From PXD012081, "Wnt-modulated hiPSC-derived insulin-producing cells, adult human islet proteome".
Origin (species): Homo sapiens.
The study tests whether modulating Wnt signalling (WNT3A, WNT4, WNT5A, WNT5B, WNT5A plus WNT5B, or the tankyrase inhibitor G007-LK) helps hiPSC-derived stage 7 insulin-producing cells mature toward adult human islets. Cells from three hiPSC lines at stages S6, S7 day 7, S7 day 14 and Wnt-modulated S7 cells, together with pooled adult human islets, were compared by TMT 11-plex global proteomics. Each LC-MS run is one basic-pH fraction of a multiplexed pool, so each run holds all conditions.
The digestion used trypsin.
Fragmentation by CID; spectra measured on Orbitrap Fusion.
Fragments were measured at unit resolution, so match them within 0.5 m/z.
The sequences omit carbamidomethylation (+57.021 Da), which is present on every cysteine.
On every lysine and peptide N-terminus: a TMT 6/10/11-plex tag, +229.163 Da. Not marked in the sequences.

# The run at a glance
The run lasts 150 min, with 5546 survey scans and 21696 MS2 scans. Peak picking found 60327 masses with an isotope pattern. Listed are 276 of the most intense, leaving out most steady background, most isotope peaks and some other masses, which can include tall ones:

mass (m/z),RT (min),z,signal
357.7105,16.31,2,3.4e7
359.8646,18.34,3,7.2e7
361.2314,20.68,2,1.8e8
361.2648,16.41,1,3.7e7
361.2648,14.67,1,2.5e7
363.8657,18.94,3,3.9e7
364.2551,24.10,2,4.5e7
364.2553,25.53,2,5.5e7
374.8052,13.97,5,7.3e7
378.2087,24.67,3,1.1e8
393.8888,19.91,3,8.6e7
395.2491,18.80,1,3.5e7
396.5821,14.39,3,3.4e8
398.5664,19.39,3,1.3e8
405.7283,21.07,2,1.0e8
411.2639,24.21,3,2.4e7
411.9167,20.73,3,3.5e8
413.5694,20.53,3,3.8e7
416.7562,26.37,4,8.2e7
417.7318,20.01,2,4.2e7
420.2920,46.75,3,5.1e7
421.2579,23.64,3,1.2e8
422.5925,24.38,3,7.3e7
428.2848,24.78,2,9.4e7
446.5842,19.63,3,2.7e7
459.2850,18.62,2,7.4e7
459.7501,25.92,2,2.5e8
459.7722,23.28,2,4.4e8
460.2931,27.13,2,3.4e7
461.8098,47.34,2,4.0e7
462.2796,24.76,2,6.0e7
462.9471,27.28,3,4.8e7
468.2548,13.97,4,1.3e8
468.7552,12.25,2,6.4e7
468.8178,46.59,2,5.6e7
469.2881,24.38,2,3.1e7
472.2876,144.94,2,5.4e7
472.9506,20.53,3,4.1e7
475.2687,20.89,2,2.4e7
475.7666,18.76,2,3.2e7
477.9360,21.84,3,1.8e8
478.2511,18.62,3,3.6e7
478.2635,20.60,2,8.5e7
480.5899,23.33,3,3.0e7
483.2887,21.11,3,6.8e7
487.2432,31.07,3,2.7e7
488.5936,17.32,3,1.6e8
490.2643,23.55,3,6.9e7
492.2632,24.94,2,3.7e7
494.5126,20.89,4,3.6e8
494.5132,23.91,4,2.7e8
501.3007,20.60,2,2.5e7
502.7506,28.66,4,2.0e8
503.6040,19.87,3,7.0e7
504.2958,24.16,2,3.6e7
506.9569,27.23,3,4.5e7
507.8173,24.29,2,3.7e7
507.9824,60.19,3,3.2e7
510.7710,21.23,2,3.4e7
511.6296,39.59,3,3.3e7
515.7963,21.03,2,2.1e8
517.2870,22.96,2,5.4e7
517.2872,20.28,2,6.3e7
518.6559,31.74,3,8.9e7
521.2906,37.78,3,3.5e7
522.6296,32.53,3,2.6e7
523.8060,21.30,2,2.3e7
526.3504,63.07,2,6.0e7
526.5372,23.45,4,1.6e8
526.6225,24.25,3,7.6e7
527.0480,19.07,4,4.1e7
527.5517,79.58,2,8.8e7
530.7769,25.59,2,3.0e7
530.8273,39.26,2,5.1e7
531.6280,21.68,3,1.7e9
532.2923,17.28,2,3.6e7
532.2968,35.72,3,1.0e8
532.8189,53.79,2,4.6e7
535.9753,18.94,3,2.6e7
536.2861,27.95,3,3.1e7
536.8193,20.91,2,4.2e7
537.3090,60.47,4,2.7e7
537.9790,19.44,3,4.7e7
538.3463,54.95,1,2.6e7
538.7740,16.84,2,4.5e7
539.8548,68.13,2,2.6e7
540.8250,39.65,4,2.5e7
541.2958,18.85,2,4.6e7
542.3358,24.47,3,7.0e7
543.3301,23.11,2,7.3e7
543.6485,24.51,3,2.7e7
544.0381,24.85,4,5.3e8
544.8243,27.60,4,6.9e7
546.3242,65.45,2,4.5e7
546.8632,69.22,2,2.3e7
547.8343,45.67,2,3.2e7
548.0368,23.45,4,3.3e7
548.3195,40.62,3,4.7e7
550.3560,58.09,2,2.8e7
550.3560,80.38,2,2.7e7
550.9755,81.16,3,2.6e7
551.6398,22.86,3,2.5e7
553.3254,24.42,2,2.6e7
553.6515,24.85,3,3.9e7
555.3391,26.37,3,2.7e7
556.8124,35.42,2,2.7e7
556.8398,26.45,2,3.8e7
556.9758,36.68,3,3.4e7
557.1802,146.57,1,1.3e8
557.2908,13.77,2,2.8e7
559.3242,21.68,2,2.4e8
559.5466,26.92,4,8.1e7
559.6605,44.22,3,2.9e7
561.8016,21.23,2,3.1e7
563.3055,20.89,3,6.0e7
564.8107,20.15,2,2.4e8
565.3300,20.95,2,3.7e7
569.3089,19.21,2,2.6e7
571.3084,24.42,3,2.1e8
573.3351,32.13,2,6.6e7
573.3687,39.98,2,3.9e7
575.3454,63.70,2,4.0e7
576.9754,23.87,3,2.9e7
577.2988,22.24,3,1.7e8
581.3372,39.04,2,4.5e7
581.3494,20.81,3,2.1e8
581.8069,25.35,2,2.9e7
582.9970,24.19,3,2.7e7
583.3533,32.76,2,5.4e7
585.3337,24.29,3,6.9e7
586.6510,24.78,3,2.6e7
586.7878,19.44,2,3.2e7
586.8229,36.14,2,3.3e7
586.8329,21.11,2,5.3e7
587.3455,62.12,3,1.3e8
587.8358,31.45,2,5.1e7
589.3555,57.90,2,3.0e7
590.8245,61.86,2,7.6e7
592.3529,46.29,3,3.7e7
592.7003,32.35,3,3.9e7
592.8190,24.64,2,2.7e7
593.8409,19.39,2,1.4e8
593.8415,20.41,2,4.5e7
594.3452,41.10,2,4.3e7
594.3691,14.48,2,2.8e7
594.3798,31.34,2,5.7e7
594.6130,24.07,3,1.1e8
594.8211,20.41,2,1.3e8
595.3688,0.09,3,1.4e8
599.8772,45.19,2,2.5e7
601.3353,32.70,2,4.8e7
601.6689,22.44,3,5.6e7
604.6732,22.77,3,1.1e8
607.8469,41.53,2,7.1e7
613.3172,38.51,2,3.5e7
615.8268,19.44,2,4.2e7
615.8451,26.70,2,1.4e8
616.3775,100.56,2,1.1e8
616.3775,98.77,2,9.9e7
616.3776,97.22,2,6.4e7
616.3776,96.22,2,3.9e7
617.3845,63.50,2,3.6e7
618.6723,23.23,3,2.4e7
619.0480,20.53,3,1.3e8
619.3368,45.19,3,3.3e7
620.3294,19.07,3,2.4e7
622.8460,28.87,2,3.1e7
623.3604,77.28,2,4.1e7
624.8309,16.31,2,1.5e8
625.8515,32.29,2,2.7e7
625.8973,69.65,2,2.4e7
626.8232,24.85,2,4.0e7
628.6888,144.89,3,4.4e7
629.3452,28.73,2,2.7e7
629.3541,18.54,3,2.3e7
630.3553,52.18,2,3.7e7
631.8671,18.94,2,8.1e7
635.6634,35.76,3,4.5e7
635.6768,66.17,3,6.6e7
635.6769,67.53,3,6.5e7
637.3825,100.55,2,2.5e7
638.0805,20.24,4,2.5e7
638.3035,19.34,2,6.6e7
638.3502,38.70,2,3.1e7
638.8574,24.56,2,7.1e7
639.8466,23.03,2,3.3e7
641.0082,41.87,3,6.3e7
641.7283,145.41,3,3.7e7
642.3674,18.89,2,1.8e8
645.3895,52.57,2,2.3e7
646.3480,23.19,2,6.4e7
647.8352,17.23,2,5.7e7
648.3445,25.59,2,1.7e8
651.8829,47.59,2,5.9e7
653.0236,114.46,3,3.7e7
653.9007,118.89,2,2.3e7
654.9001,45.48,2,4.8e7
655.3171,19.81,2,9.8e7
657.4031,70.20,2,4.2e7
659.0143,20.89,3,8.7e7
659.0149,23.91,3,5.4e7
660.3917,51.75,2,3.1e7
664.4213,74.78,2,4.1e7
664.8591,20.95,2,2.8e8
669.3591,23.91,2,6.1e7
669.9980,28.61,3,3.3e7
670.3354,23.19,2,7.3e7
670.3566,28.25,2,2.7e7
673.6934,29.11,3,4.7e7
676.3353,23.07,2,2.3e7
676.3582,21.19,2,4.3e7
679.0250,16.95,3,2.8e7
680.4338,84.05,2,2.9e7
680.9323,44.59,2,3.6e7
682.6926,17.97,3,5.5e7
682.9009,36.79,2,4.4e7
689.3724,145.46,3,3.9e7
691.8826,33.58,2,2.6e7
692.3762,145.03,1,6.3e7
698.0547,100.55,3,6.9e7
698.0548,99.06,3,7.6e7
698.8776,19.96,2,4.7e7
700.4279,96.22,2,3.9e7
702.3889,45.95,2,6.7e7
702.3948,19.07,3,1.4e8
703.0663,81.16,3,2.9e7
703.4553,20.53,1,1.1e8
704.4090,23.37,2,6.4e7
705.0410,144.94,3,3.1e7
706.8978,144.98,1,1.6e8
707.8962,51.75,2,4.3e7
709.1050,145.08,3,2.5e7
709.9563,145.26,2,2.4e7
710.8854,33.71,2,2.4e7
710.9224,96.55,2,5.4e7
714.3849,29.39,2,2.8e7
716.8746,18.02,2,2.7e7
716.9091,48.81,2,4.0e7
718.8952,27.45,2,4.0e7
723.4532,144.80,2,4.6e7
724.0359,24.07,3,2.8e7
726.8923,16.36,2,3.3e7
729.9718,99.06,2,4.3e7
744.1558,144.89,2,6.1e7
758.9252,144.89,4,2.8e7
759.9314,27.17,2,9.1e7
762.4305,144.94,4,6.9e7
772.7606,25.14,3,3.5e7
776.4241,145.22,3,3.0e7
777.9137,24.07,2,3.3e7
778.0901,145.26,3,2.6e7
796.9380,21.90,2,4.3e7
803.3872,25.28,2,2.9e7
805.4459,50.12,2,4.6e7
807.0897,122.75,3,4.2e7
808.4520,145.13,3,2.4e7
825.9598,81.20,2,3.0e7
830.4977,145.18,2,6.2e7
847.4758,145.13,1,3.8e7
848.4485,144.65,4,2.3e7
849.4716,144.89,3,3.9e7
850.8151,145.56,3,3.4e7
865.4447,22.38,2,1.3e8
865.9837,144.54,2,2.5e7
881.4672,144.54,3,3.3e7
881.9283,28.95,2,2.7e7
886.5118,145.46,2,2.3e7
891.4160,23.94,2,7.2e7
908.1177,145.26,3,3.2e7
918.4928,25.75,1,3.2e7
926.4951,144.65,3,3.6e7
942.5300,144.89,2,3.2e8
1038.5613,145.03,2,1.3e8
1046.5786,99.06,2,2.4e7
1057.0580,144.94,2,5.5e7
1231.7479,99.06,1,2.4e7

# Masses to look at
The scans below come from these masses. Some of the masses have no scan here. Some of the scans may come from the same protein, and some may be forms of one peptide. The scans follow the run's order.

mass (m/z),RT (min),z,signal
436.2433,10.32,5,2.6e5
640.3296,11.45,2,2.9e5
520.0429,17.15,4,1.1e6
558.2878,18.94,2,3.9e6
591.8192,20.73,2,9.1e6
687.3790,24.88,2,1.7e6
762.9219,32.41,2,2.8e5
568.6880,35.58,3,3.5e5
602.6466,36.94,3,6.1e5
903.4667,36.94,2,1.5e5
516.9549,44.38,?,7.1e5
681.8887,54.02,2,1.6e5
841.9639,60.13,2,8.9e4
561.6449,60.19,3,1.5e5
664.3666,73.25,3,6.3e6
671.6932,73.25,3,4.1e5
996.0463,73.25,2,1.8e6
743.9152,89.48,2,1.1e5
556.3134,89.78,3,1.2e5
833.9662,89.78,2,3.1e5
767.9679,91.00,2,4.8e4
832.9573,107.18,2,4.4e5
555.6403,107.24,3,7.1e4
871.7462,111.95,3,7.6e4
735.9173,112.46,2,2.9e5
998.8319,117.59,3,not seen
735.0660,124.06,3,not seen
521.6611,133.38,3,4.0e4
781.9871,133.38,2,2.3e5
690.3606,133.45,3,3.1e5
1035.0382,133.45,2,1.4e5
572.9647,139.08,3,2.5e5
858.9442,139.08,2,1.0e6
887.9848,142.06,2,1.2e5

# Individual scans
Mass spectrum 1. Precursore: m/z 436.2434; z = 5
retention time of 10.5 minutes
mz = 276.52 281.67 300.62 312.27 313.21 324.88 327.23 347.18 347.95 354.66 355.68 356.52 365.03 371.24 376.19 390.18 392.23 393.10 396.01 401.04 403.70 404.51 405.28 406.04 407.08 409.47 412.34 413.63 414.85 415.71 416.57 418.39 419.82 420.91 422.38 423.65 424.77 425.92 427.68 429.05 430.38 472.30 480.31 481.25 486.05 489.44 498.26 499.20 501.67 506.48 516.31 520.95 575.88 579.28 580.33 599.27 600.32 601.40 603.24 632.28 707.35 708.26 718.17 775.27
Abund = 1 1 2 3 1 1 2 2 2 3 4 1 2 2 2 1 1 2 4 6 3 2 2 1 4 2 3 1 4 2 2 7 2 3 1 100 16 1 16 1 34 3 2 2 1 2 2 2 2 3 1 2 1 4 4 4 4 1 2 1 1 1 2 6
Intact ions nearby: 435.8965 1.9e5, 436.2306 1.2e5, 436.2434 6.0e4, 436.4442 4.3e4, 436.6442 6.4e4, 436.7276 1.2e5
Candidates, best first: no peptide assigned

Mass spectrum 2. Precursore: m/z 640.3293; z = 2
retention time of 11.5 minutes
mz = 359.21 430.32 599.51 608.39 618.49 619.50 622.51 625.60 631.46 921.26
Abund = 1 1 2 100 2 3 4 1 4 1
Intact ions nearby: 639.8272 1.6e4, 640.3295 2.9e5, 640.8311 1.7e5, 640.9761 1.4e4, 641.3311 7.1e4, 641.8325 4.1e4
Candidates, best first:
1) EVM(ox)SPTGSAR	60%
Fragment matches:
359.21  b1
430.32  a2
631.46  precursor-H2O²⁺

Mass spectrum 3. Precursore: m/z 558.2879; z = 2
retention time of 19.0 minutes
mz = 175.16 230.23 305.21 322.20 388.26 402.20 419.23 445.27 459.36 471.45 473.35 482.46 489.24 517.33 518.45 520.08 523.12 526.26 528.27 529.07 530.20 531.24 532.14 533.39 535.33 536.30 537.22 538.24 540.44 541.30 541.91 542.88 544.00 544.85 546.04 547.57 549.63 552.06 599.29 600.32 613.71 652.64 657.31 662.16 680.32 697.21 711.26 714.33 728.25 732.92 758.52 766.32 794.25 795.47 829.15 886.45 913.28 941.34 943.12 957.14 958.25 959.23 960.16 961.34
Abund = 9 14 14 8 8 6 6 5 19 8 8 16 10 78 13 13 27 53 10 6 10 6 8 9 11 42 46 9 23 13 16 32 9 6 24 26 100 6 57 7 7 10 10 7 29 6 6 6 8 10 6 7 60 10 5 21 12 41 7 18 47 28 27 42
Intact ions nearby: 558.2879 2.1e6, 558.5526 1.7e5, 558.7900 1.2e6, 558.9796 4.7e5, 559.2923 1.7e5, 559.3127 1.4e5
Candidates, best first:
1) GTEYNFR	99%
Fragment matches:
175.16  y1
322.20  y2
599.29  y4
728.25  y5
388.26  b2
517.33  b3
680.32  b4
794.25  b5
941.34  b6
305.21  y2-NH3
419.23  y3-NH3
711.26  y5-NH3
489.24  a3
766.32  a5
549.63  precursor-H2O²⁺
518.45  b3 iso1
600.32  y4 iso1

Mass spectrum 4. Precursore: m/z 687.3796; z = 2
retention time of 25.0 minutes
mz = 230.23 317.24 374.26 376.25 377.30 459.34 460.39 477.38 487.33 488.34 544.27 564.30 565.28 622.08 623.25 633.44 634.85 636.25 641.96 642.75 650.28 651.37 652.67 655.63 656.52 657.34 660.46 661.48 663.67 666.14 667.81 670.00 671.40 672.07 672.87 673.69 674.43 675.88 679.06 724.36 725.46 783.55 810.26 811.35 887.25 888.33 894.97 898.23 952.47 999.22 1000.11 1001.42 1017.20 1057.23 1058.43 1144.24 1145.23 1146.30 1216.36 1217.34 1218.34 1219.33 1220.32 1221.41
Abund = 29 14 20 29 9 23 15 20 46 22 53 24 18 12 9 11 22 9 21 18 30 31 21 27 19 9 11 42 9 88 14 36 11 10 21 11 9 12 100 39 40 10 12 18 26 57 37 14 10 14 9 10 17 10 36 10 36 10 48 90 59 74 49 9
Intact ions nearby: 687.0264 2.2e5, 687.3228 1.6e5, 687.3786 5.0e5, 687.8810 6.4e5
Candidates, best first:
1) SGLYCSTK	99%
Fragment matches:
376.25  y1
477.38  y2
564.30  y3
724.36  y4
317.24  b1
374.26  b2
487.33  b3
650.28  b4
810.26  b5
459.34  a3 or y2-H2O
377.30  y1 iso1

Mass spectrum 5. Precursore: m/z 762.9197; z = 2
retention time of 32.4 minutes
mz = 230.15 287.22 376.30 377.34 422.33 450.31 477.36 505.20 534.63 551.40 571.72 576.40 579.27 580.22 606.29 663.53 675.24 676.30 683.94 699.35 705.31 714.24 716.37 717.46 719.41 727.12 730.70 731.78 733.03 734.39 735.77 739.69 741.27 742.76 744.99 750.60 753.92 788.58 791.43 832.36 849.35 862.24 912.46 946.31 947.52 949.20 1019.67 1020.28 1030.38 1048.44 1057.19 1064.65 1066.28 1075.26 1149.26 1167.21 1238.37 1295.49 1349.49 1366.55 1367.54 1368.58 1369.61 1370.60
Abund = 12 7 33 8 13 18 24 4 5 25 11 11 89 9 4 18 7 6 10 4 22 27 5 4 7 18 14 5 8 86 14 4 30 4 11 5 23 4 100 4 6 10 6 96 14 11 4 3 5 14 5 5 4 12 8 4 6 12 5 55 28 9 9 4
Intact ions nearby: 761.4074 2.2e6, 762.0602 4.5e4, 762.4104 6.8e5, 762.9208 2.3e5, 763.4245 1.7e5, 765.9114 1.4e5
Candidates, best first:
1) GYEPDASVTK	99%
Fragment matches:
376.30  y1
477.36  y2
576.40  y3
663.53  y4
734.39  y5
849.35  y6
946.31  y7
287.22  b1
450.31  b2
579.27  b3
791.43  b5
862.24  b6
949.20  b7
1048.44  b8
716.37  y5-H2O
832.36  y6-NH3
1030.38  b8-H2O
422.33  a2
551.40  a3
753.92  precursor-H2O²⁺
377.34  y1 iso1
580.22  b3 iso1

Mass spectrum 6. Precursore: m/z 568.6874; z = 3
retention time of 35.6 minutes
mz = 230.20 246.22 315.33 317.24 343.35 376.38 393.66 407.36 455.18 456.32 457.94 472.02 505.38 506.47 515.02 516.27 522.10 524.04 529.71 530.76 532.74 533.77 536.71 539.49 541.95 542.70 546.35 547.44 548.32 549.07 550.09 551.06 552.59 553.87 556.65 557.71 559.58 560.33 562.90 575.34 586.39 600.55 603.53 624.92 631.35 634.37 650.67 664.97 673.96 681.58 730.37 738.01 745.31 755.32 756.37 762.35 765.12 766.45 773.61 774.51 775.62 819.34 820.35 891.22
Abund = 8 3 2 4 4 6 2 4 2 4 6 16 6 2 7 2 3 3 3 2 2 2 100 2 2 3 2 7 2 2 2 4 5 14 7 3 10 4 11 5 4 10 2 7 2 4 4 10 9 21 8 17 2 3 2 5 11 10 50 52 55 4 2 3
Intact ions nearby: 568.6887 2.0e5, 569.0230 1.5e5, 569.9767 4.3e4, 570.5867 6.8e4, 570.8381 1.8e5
Candidates, best first:
1) LLKEQEEK	99%
Fragment matches:
376.38  y1
505.38  y2
634.37  y3
762.35  y4
624.92  y6²⁺
681.58  y7²⁺
343.35  b1
456.32  b2
472.02  b4²⁺
600.55  b6²⁺
664.97  b7²⁺
315.33  a1
562.90  precursor-H2O³⁺
506.47  y2 iso1

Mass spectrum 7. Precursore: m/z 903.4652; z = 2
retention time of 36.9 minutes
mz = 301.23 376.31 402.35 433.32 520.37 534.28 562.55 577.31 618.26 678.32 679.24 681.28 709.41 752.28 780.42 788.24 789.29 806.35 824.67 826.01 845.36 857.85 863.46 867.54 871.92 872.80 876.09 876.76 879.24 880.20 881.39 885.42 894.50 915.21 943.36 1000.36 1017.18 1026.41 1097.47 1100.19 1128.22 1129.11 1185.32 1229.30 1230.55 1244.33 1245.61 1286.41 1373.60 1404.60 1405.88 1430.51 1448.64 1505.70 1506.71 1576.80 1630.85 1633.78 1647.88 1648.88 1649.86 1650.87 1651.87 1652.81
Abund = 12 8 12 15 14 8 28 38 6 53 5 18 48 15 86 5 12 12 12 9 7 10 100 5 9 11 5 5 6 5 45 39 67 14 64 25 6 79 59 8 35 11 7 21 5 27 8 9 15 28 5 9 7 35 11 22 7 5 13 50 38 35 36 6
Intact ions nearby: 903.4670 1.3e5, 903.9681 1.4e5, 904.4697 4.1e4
Candidates, best first:
1) ATCFAYGQTGSGK	99%
Fragment matches:
376.31  y1
433.32  y2
520.37  y3
577.31  y4
678.32  y5
806.35  y6
863.46  y7
1026.41  y8
1097.47  y9
1244.33  y10
1404.60  y11
1505.70  y12
301.23  b1
402.35  b2
709.41  b4
780.42  b5
943.36  b6
1000.36  b7
1128.22  b8
1229.30  b9
1286.41  b10
1373.60  b11
1430.51  b12
788.24  y6-H2O
789.29  y6-NH3
845.36  y7-H2O
534.28  a3
681.28  a4
752.28  a5
894.50  precursor-H2O²⁺
679.24  y5 iso1
1129.11  b8 iso1
1506.71  y12 iso1

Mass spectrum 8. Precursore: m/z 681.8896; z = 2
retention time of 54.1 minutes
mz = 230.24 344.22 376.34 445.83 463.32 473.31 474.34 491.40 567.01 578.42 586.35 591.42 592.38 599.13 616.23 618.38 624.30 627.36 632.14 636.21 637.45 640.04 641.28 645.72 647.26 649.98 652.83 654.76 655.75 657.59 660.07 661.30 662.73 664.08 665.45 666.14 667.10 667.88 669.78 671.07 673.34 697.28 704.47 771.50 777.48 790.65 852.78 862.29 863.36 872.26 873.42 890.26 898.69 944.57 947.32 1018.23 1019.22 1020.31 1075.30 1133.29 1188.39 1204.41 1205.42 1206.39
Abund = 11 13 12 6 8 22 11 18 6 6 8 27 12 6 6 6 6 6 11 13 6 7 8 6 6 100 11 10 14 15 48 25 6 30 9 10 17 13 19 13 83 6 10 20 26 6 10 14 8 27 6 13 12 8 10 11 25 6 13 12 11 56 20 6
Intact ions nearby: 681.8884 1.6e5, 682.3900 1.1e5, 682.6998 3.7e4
Candidates, best first:
1) NFTGQLGAGIR	99%
Fragment matches:
586.35  y6
771.50  y8
344.22  b1
491.40  b2
777.48  b5
697.28  y7-NH3
632.14  b4-NH3
463.32  a2
473.31  y5 or b2-H2O
872.26  y9 or b6-H2O
673.34  precursor-H2O²⁺

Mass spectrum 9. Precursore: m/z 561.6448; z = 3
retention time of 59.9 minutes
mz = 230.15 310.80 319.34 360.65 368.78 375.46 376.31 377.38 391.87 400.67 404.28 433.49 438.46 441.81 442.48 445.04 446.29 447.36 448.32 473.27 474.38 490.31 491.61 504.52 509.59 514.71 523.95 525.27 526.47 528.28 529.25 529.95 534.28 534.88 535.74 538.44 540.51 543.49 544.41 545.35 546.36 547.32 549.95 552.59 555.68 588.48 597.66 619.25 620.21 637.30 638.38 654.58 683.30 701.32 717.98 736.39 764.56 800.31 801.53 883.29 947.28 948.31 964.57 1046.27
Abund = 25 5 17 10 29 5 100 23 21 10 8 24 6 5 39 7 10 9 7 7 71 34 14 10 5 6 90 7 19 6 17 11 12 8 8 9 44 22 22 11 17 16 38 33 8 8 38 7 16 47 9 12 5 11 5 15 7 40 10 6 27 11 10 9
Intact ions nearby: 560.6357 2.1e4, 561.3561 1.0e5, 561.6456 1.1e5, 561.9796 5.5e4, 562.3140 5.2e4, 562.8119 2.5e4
Candidates, best first:
1) TDPGTVFVM(ox)NK	99%
Fragment matches:
376.31  y1
490.31  y2
637.30  y3
319.34  y3²⁺
736.39  y4
368.78  y4²⁺
883.29  y5
442.48  y5²⁺
491.61  y6²⁺
446.29  b2
701.32  b5
800.31  b6
400.67  b6²⁺
947.28  b7
474.38  b7²⁺
523.95  b8²⁺
597.66  b9²⁺
654.58  b10²⁺
473.27  y2-NH3
620.21  y3-NH3
525.27  b3-H2O
683.30  b5-H2O
391.87  b6-H2O²⁺
514.71  b8-H2O²⁺
588.48  b9-H2O²⁺
555.68  precursor-H2O³⁺
377.38  y1 iso1
638.38  y3 iso1
948.31  b7 iso1

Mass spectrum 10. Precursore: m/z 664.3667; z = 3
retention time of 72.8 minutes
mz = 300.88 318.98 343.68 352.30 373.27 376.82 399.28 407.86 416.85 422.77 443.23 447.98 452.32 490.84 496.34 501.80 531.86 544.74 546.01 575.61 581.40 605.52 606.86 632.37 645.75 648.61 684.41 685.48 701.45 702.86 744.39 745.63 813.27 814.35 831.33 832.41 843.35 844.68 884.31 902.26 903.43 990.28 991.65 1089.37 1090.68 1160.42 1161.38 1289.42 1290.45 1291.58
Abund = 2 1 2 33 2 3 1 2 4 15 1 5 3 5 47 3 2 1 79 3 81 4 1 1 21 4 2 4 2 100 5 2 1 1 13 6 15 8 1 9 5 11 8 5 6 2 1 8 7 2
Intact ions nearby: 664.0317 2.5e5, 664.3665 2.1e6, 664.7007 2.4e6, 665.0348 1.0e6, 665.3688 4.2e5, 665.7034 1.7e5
Candidates, best first:
1) TGQEVVFVAEPDNK	99%
Fragment matches:
831.33  y5
902.26  y6
744.39  b5
843.35  b6
990.28  b7
1089.37  b8
1289.42  b10
645.75  b10²⁺
832.41  y5 iso1
903.43  y6 iso1
1290.45  b10 iso1

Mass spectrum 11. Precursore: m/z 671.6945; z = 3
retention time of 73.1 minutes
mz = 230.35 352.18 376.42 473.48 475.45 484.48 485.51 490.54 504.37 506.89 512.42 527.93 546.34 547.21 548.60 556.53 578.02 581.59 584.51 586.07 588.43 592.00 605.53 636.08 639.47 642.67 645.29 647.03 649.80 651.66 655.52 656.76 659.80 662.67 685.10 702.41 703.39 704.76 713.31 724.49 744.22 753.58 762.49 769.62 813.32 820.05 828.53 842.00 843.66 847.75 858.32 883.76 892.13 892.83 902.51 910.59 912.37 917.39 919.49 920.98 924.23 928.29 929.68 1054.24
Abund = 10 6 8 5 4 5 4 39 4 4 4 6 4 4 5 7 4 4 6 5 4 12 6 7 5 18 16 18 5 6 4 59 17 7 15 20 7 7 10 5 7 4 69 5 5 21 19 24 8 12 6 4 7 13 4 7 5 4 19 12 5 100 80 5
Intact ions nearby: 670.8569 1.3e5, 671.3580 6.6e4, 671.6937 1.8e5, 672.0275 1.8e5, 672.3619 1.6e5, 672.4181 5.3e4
Candidates, best first:
1) TGQEVVFVAEPDNK and a sodium ion in place of a proton (+21.982 Da), position not fixed by the fragments	90%
Fragment matches:
376.42  y1
490.54  y2
605.53  y3
702.41  y4
512.42  y7²⁺
586.07  y8²⁺
685.10  y10²⁺
842.00  y13²⁺
645.29  b4
843.66  b6
656.76  b10²⁺
762.49  b12²⁺
588.43  y3-NH3
703.39  y4 iso1

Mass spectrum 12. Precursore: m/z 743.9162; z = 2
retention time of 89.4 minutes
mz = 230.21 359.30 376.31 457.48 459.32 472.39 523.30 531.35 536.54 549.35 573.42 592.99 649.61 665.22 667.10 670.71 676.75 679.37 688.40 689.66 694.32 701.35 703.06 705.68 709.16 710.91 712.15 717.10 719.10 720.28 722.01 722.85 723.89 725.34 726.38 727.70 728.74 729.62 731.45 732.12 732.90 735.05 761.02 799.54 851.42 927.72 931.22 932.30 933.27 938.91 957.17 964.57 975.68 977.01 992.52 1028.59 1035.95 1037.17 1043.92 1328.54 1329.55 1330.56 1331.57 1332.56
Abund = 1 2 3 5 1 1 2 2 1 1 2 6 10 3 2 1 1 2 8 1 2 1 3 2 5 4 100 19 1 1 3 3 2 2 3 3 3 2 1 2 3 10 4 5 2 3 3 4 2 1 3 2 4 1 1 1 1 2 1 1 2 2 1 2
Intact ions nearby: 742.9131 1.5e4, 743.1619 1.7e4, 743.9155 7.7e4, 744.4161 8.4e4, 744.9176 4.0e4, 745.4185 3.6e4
Candidates, best first:
1) ELTDYLM(ox)K	90%
Fragment matches:
376.31  y1
799.54  y4
688.40  b4
735.05  precursor-H2O²⁺

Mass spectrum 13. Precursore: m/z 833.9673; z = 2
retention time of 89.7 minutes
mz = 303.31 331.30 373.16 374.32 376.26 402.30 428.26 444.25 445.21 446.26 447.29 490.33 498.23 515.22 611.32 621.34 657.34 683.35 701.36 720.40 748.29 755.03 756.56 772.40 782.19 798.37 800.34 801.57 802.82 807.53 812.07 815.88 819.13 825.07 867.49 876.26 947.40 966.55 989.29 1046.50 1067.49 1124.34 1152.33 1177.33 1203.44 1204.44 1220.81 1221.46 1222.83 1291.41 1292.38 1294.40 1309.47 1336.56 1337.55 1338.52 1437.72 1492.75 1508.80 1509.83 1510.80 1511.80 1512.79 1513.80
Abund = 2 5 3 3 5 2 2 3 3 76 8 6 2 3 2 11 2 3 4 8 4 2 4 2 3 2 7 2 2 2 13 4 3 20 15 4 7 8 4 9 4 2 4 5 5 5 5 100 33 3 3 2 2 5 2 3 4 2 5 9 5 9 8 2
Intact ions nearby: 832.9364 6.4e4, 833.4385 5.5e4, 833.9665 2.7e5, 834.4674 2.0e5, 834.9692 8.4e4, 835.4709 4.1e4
Compared with scan 9, the neutral mass is about 15.99 Da lighter. Shared peaks include scan 9's b2, b5, b6, b7, y1 and y2. Moved by the same mass: scan 9's y3 to 621.34, y4 to 720.40, y5 to 867.49.
Candidates, best first:
1) TDPGTVFVMNK	99%
Fragment matches:
376.26  y1
490.33  y2
621.34  y3
720.40  y4
867.49  y5
966.55  y6
1067.49  y7
1221.46  y9
611.32  y9²⁺
331.30  b1
446.26  b2
701.36  b5
800.34  b6
947.40  b7
1046.50  b8
428.26  b2-H2O
683.35  b5-H2O
303.31  a1
515.22  a3
772.40  a6
825.07  precursor-H2O²⁺
447.29  b2 iso1

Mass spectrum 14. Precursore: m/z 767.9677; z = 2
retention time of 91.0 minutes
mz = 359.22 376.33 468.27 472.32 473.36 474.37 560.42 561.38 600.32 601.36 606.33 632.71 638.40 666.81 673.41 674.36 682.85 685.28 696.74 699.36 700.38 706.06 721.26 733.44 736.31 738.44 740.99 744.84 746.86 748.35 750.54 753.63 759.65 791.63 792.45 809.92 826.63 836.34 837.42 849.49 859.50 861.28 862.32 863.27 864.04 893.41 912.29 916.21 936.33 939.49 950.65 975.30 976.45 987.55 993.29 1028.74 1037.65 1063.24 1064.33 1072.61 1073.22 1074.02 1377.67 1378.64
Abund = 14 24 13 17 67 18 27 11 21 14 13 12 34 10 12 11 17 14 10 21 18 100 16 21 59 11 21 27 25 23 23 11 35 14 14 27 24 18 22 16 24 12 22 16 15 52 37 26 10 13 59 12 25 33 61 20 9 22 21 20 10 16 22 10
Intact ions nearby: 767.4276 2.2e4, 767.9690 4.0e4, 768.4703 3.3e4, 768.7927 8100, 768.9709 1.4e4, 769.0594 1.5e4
Candidates, best first:
1) ELQVYISPK	99%
Fragment matches:
376.33  y1
473.36  y2
560.42  y3
673.41  y4
468.27  y6²⁺
359.22  b1
472.32  b2
600.32  b3
699.36  b4
474.37  y2 iso1
561.38  y3 iso1

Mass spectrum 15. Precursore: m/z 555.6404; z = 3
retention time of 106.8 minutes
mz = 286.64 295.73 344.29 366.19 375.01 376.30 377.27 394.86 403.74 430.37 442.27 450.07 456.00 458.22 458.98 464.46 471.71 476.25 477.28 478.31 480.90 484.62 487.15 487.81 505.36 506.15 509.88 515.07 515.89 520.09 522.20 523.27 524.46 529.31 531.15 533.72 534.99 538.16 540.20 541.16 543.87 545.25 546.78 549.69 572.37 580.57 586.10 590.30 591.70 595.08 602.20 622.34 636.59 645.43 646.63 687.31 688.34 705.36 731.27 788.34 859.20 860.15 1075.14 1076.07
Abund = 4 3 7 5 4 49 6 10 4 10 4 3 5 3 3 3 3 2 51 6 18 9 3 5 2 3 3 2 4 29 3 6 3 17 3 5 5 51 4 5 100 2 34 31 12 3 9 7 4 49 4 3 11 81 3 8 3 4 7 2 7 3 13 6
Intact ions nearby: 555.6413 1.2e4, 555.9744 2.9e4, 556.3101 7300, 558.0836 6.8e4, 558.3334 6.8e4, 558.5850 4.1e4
Candidates, best first:
1) WWEQTDLTK	99%
Fragment matches:
376.30  y1
477.28  y2
590.30  y3
705.36  y4
403.74  y5²⁺
602.20  b2
731.27  b3
859.20  b4
430.37  b4²⁺
480.90  b5²⁺
1075.14  b6
538.16  b6²⁺
595.08  b7²⁺
645.43  b8²⁺
572.37  y3-H2O
394.86  y5-H2O²⁺
529.31  b6-H2O²⁺
586.10  b7-H2O²⁺ or b7-NH3²⁺
549.69  precursor-H2O³⁺
377.27  y1 iso1
478.31  y2 iso1
860.15  b4 iso1
1076.07  b6 iso1

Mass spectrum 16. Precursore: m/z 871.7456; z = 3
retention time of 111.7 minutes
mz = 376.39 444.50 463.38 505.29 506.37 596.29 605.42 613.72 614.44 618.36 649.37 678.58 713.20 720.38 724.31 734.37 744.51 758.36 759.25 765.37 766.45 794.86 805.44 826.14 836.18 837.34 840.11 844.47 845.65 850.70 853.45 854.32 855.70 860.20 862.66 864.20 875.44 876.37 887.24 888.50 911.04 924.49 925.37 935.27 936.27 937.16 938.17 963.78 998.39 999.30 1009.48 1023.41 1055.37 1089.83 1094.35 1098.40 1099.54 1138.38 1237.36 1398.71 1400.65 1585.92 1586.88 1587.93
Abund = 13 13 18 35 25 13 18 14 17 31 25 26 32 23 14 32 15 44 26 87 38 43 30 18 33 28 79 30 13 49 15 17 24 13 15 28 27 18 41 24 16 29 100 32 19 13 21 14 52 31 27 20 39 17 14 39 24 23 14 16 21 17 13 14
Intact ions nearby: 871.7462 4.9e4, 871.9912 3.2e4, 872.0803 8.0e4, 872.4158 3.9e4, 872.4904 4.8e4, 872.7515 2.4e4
Candidates, best first:
1) NHDQYPLEECYAVFISNER	99%
Fragment matches:
505.29  y4
618.36  y5
765.37  y6
935.27  y8
1009.48  y16²⁺
596.29  b3
724.31  b4
887.24  b5
613.72  b8²⁺
678.58  b9²⁺
758.36  b10²⁺
840.11  b11²⁺
875.44  b12²⁺
925.37  b13²⁺
998.39  b14²⁺
1055.37  b15²⁺
864.20  y7 or y14²⁺
1098.40  y9 or b16²⁺
766.45  y6 iso1
936.27  y8 iso1

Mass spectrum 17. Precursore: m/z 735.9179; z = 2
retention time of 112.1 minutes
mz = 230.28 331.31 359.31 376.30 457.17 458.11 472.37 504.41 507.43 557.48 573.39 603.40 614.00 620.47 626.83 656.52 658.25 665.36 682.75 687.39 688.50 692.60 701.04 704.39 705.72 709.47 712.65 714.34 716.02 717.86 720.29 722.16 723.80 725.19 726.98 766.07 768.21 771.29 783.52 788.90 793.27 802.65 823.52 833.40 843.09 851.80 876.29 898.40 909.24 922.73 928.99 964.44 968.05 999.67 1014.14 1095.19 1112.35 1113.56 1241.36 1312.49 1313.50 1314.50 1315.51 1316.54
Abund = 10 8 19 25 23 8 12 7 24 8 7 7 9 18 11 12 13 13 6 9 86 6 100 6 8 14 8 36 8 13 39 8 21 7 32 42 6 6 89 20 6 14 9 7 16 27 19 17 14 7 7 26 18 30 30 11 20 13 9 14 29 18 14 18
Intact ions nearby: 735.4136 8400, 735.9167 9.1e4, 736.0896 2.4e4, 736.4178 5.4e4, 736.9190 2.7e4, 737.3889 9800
Relative to scan 12, this peptide measures about 16.00 Da lighter. Shared peaks include scan 12's b4 and y1. Shifted by that mass: scan 12's y4 to 783.52.
Candidates, best first:
1) ELTDYLMK	99%
Fragment matches:
376.30  y1
507.43  y2
620.47  y3
783.52  y4
898.40  y5
999.67  y6
359.31  b1
472.37  b2
573.39  b3
688.50  b4
964.44  b6
603.40  y3-NH3
833.40  b5-H2O
331.31  a1
823.52  a5
726.98  precursor-H2O²⁺

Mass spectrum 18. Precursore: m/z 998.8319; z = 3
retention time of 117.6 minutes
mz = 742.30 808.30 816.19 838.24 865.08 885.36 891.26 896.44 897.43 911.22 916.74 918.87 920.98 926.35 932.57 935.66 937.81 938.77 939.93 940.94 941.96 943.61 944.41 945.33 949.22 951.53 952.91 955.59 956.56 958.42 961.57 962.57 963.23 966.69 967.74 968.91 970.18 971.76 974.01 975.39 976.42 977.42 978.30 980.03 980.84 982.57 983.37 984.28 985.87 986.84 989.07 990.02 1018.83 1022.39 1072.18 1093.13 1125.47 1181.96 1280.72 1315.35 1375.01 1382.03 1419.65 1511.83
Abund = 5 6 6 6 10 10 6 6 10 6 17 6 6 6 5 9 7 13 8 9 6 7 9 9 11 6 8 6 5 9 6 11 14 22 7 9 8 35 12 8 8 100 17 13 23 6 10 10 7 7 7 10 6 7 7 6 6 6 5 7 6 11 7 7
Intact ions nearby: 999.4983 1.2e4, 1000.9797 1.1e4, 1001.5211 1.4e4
Candidates, best first:
1) TVRPFSM(ox)VCCPVNENAAALVVSDGR	90%
Fragment matches:
958.42  y10
1511.83  y15
916.74  y17²⁺
897.43  b13²⁺
1382.03  b23²⁺
952.91  b14-H2O²⁺

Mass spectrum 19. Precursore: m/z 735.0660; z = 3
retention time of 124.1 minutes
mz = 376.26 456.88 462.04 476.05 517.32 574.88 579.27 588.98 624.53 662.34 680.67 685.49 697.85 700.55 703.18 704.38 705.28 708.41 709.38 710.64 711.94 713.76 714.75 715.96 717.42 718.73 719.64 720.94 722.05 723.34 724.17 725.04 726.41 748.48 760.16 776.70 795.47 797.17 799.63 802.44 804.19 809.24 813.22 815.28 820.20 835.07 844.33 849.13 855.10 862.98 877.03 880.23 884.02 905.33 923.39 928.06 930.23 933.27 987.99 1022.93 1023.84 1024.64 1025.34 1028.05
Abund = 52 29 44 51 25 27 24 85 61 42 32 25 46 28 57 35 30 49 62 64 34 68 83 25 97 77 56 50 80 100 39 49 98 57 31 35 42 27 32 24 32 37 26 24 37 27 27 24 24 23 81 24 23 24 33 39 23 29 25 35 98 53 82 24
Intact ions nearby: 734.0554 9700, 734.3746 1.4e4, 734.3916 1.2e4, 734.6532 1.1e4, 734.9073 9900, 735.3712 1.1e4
Candidates, best first:
1) EKFSPEAFTEQLYR	99%
Fragment matches:
579.27  y4
708.41  y5
809.24  y6
923.39  y13²⁺
588.98  b6²⁺
624.53  b7²⁺
697.85  b8²⁺
748.48  b9²⁺
813.22  b10²⁺
877.03  b11²⁺

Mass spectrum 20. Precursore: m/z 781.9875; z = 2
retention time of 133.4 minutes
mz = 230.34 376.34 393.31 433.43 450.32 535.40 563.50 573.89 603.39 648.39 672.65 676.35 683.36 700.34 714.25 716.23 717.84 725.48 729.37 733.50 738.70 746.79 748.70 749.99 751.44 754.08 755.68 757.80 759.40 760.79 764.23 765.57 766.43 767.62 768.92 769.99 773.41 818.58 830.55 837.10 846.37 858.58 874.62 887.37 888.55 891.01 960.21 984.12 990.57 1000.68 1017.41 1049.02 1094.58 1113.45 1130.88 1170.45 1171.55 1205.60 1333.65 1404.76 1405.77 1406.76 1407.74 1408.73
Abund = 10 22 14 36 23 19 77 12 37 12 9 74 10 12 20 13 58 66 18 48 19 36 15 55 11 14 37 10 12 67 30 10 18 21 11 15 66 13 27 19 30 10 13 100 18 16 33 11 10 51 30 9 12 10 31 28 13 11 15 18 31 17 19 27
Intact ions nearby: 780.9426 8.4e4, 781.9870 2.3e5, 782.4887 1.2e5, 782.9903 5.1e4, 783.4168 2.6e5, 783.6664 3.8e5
Candidates, best first:
1) YGLIGLNGIGK	99%
Fragment matches:
376.34  y1
433.43  y2
603.39  y4
830.55  y6
887.37  y7
1000.68  y8
393.31  b1
450.32  b2
563.50  b3
676.35  b4
733.50  b5
846.37  b6
1017.41  b8
1130.88  b9
535.40  a3
648.39  a4
818.58  a6
773.41  precursor-H2O²⁺
888.55  y7 iso1

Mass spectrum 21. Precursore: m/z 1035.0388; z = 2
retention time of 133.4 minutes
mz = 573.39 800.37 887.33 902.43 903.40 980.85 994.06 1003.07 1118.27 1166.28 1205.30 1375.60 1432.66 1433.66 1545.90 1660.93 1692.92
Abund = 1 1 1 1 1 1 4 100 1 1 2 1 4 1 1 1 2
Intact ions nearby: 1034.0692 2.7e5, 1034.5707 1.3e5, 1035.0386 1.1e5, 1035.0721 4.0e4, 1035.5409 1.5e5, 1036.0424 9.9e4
Candidates, best first:
1) M(ox)FIGGLSWQTTQEGLR	90%
Fragment matches:
1205.30  y10
1432.66  y13
1433.66  y13 iso1

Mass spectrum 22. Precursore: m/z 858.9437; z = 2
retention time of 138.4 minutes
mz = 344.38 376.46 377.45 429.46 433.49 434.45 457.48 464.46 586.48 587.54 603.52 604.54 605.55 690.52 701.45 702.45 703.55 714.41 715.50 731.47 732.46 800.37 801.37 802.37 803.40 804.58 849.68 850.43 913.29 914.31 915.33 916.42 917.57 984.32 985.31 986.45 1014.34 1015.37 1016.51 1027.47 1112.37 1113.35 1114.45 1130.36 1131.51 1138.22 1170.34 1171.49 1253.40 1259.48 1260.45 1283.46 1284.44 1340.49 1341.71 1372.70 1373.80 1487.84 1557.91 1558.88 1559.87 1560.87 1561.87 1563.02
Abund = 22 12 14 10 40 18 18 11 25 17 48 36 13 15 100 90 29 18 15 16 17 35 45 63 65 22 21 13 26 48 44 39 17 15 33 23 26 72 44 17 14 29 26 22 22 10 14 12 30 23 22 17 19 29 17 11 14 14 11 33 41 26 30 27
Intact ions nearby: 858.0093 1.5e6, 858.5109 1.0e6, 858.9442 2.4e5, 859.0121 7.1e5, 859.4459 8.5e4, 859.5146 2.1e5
Candidates, best first:
1) FSPEAFTEQLYR	90%
Fragment matches:
1027.47  y8
1253.40  y10
1340.49  y11
377.45  b1
464.46  b2
690.52  b4

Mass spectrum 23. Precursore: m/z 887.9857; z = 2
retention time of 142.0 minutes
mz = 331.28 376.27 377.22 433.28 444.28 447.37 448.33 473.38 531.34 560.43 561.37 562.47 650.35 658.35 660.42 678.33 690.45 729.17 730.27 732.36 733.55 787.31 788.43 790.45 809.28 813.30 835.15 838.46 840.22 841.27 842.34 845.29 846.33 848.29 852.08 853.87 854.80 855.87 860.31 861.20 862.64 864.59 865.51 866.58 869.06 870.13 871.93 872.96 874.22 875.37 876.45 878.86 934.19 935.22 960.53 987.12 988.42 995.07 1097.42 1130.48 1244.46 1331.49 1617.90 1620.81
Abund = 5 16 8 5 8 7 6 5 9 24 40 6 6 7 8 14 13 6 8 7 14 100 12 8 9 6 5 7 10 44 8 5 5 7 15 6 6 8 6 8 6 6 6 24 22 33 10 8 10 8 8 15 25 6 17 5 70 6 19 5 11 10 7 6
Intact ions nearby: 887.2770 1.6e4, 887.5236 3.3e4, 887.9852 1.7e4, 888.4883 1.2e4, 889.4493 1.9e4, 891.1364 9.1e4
Candidates, best first:
1) TLSFYFPPCGK	99%
Fragment matches:
376.27  y1
433.28  y2
690.45  y4
787.31  y5
934.19  y6
1097.42  y7
1244.46  y8
1331.49  y9
331.28  b1
444.28  b2
531.34  b3
678.33  b4
841.27  b5
988.42  b6
660.42  b4-H2O
650.35  a4
813.30  a5
878.86  precursor-H2O²⁺
788.43  y5 iso1
842.34  b5 iso1
935.22  y6 iso1

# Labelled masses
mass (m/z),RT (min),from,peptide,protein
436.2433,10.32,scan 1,unassigned,-
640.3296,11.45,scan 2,EVM(ox)SPTGSAR (uncertain),"MSI1, if the peptide is right"
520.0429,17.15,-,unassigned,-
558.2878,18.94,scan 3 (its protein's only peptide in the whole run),GTEYNFR,NEO1 (rests on one peptide)
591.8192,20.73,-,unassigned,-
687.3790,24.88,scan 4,SGLYCSTK,GRB10
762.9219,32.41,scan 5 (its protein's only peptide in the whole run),GYEPDASVTK,OTC (rests on one peptide)
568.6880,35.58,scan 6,LLKEQEEK,CTR9
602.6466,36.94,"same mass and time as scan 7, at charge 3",ATCFAYGQTGSGK,KIF2A (or a close relative)
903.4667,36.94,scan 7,ATCFAYGQTGSGK,KIF2A (or a close relative)
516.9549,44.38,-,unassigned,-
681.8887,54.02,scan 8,NFTGQLGAGIR,PLCXD3
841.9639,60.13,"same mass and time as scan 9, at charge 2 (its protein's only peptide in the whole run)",TDPGTVFVM(ox)NK,MRPL39 (rests on one peptide)
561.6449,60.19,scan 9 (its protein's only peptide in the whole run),TDPGTVFVM(ox)NK,MRPL39 (rests on one peptide)
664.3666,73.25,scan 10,TGQEVVFVAEPDNK,RPN2
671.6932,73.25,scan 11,TGQEVVFVAEPDNK with a sodium ion in place of a proton (+21.982 Da); the site is not settled,RPN2
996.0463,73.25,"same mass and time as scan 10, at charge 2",TGQEVVFVAEPDNK,RPN2
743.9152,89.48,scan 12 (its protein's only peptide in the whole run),ELTDYLM(ox)K,POTEI (or a close relative) (rests on one peptide)
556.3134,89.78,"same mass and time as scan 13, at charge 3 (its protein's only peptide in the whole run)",TDPGTVFVMNK,MRPL39 (rests on one peptide)
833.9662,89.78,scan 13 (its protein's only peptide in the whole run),TDPGTVFVMNK,MRPL39 (rests on one peptide)
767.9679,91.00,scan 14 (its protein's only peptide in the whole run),ELQVYISPK,VCAM1 (rests on one peptide)
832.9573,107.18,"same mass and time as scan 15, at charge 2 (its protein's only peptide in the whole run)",WWEQTDLTK,LRRC40 (rests on one peptide)
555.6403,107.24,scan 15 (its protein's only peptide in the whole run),WWEQTDLTK,LRRC40 (rests on one peptide)
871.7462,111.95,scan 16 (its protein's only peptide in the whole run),NHDQYPLEECYAVFISNER,NTAQ1 (rests on one peptide)
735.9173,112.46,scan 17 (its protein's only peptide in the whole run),ELTDYLMK,POTEI (or a close relative) (rests on one peptide)
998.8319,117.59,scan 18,TVRPFSM(ox)VCCPVNENAAALVVSDGR,WDR11
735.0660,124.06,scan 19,EKFSPEAFTEQLYR,ALG2
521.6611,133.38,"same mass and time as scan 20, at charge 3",YGLIGLNGIGK,ABCF2
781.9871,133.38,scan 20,YGLIGLNGIGK,ABCF2
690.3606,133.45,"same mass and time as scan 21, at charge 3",M(ox)FIGGLSWQTTQEGLR,MSI1
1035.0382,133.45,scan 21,M(ox)FIGGLSWQTTQEGLR,MSI1
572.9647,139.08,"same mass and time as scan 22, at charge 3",FSPEAFTEQLYR,ALG2
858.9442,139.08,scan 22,FSPEAFTEQLYR,ALG2
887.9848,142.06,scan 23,TLSFYFPPCGK,ABCF2

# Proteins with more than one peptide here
- Scans 19 and 22: 2 peptides of Alpha-1,3/1,6-mannosyltransferase ALG2 (ALG2, Q9H553). These scans cover residues 396-409 of its 416 residues.
- Scans 20 and 23: 2 peptides of ATP-binding cassette sub-family F member 2 (ABCF2, Q9UG63). These scans cover residues 114-124 and 380-390 of its 623 residues.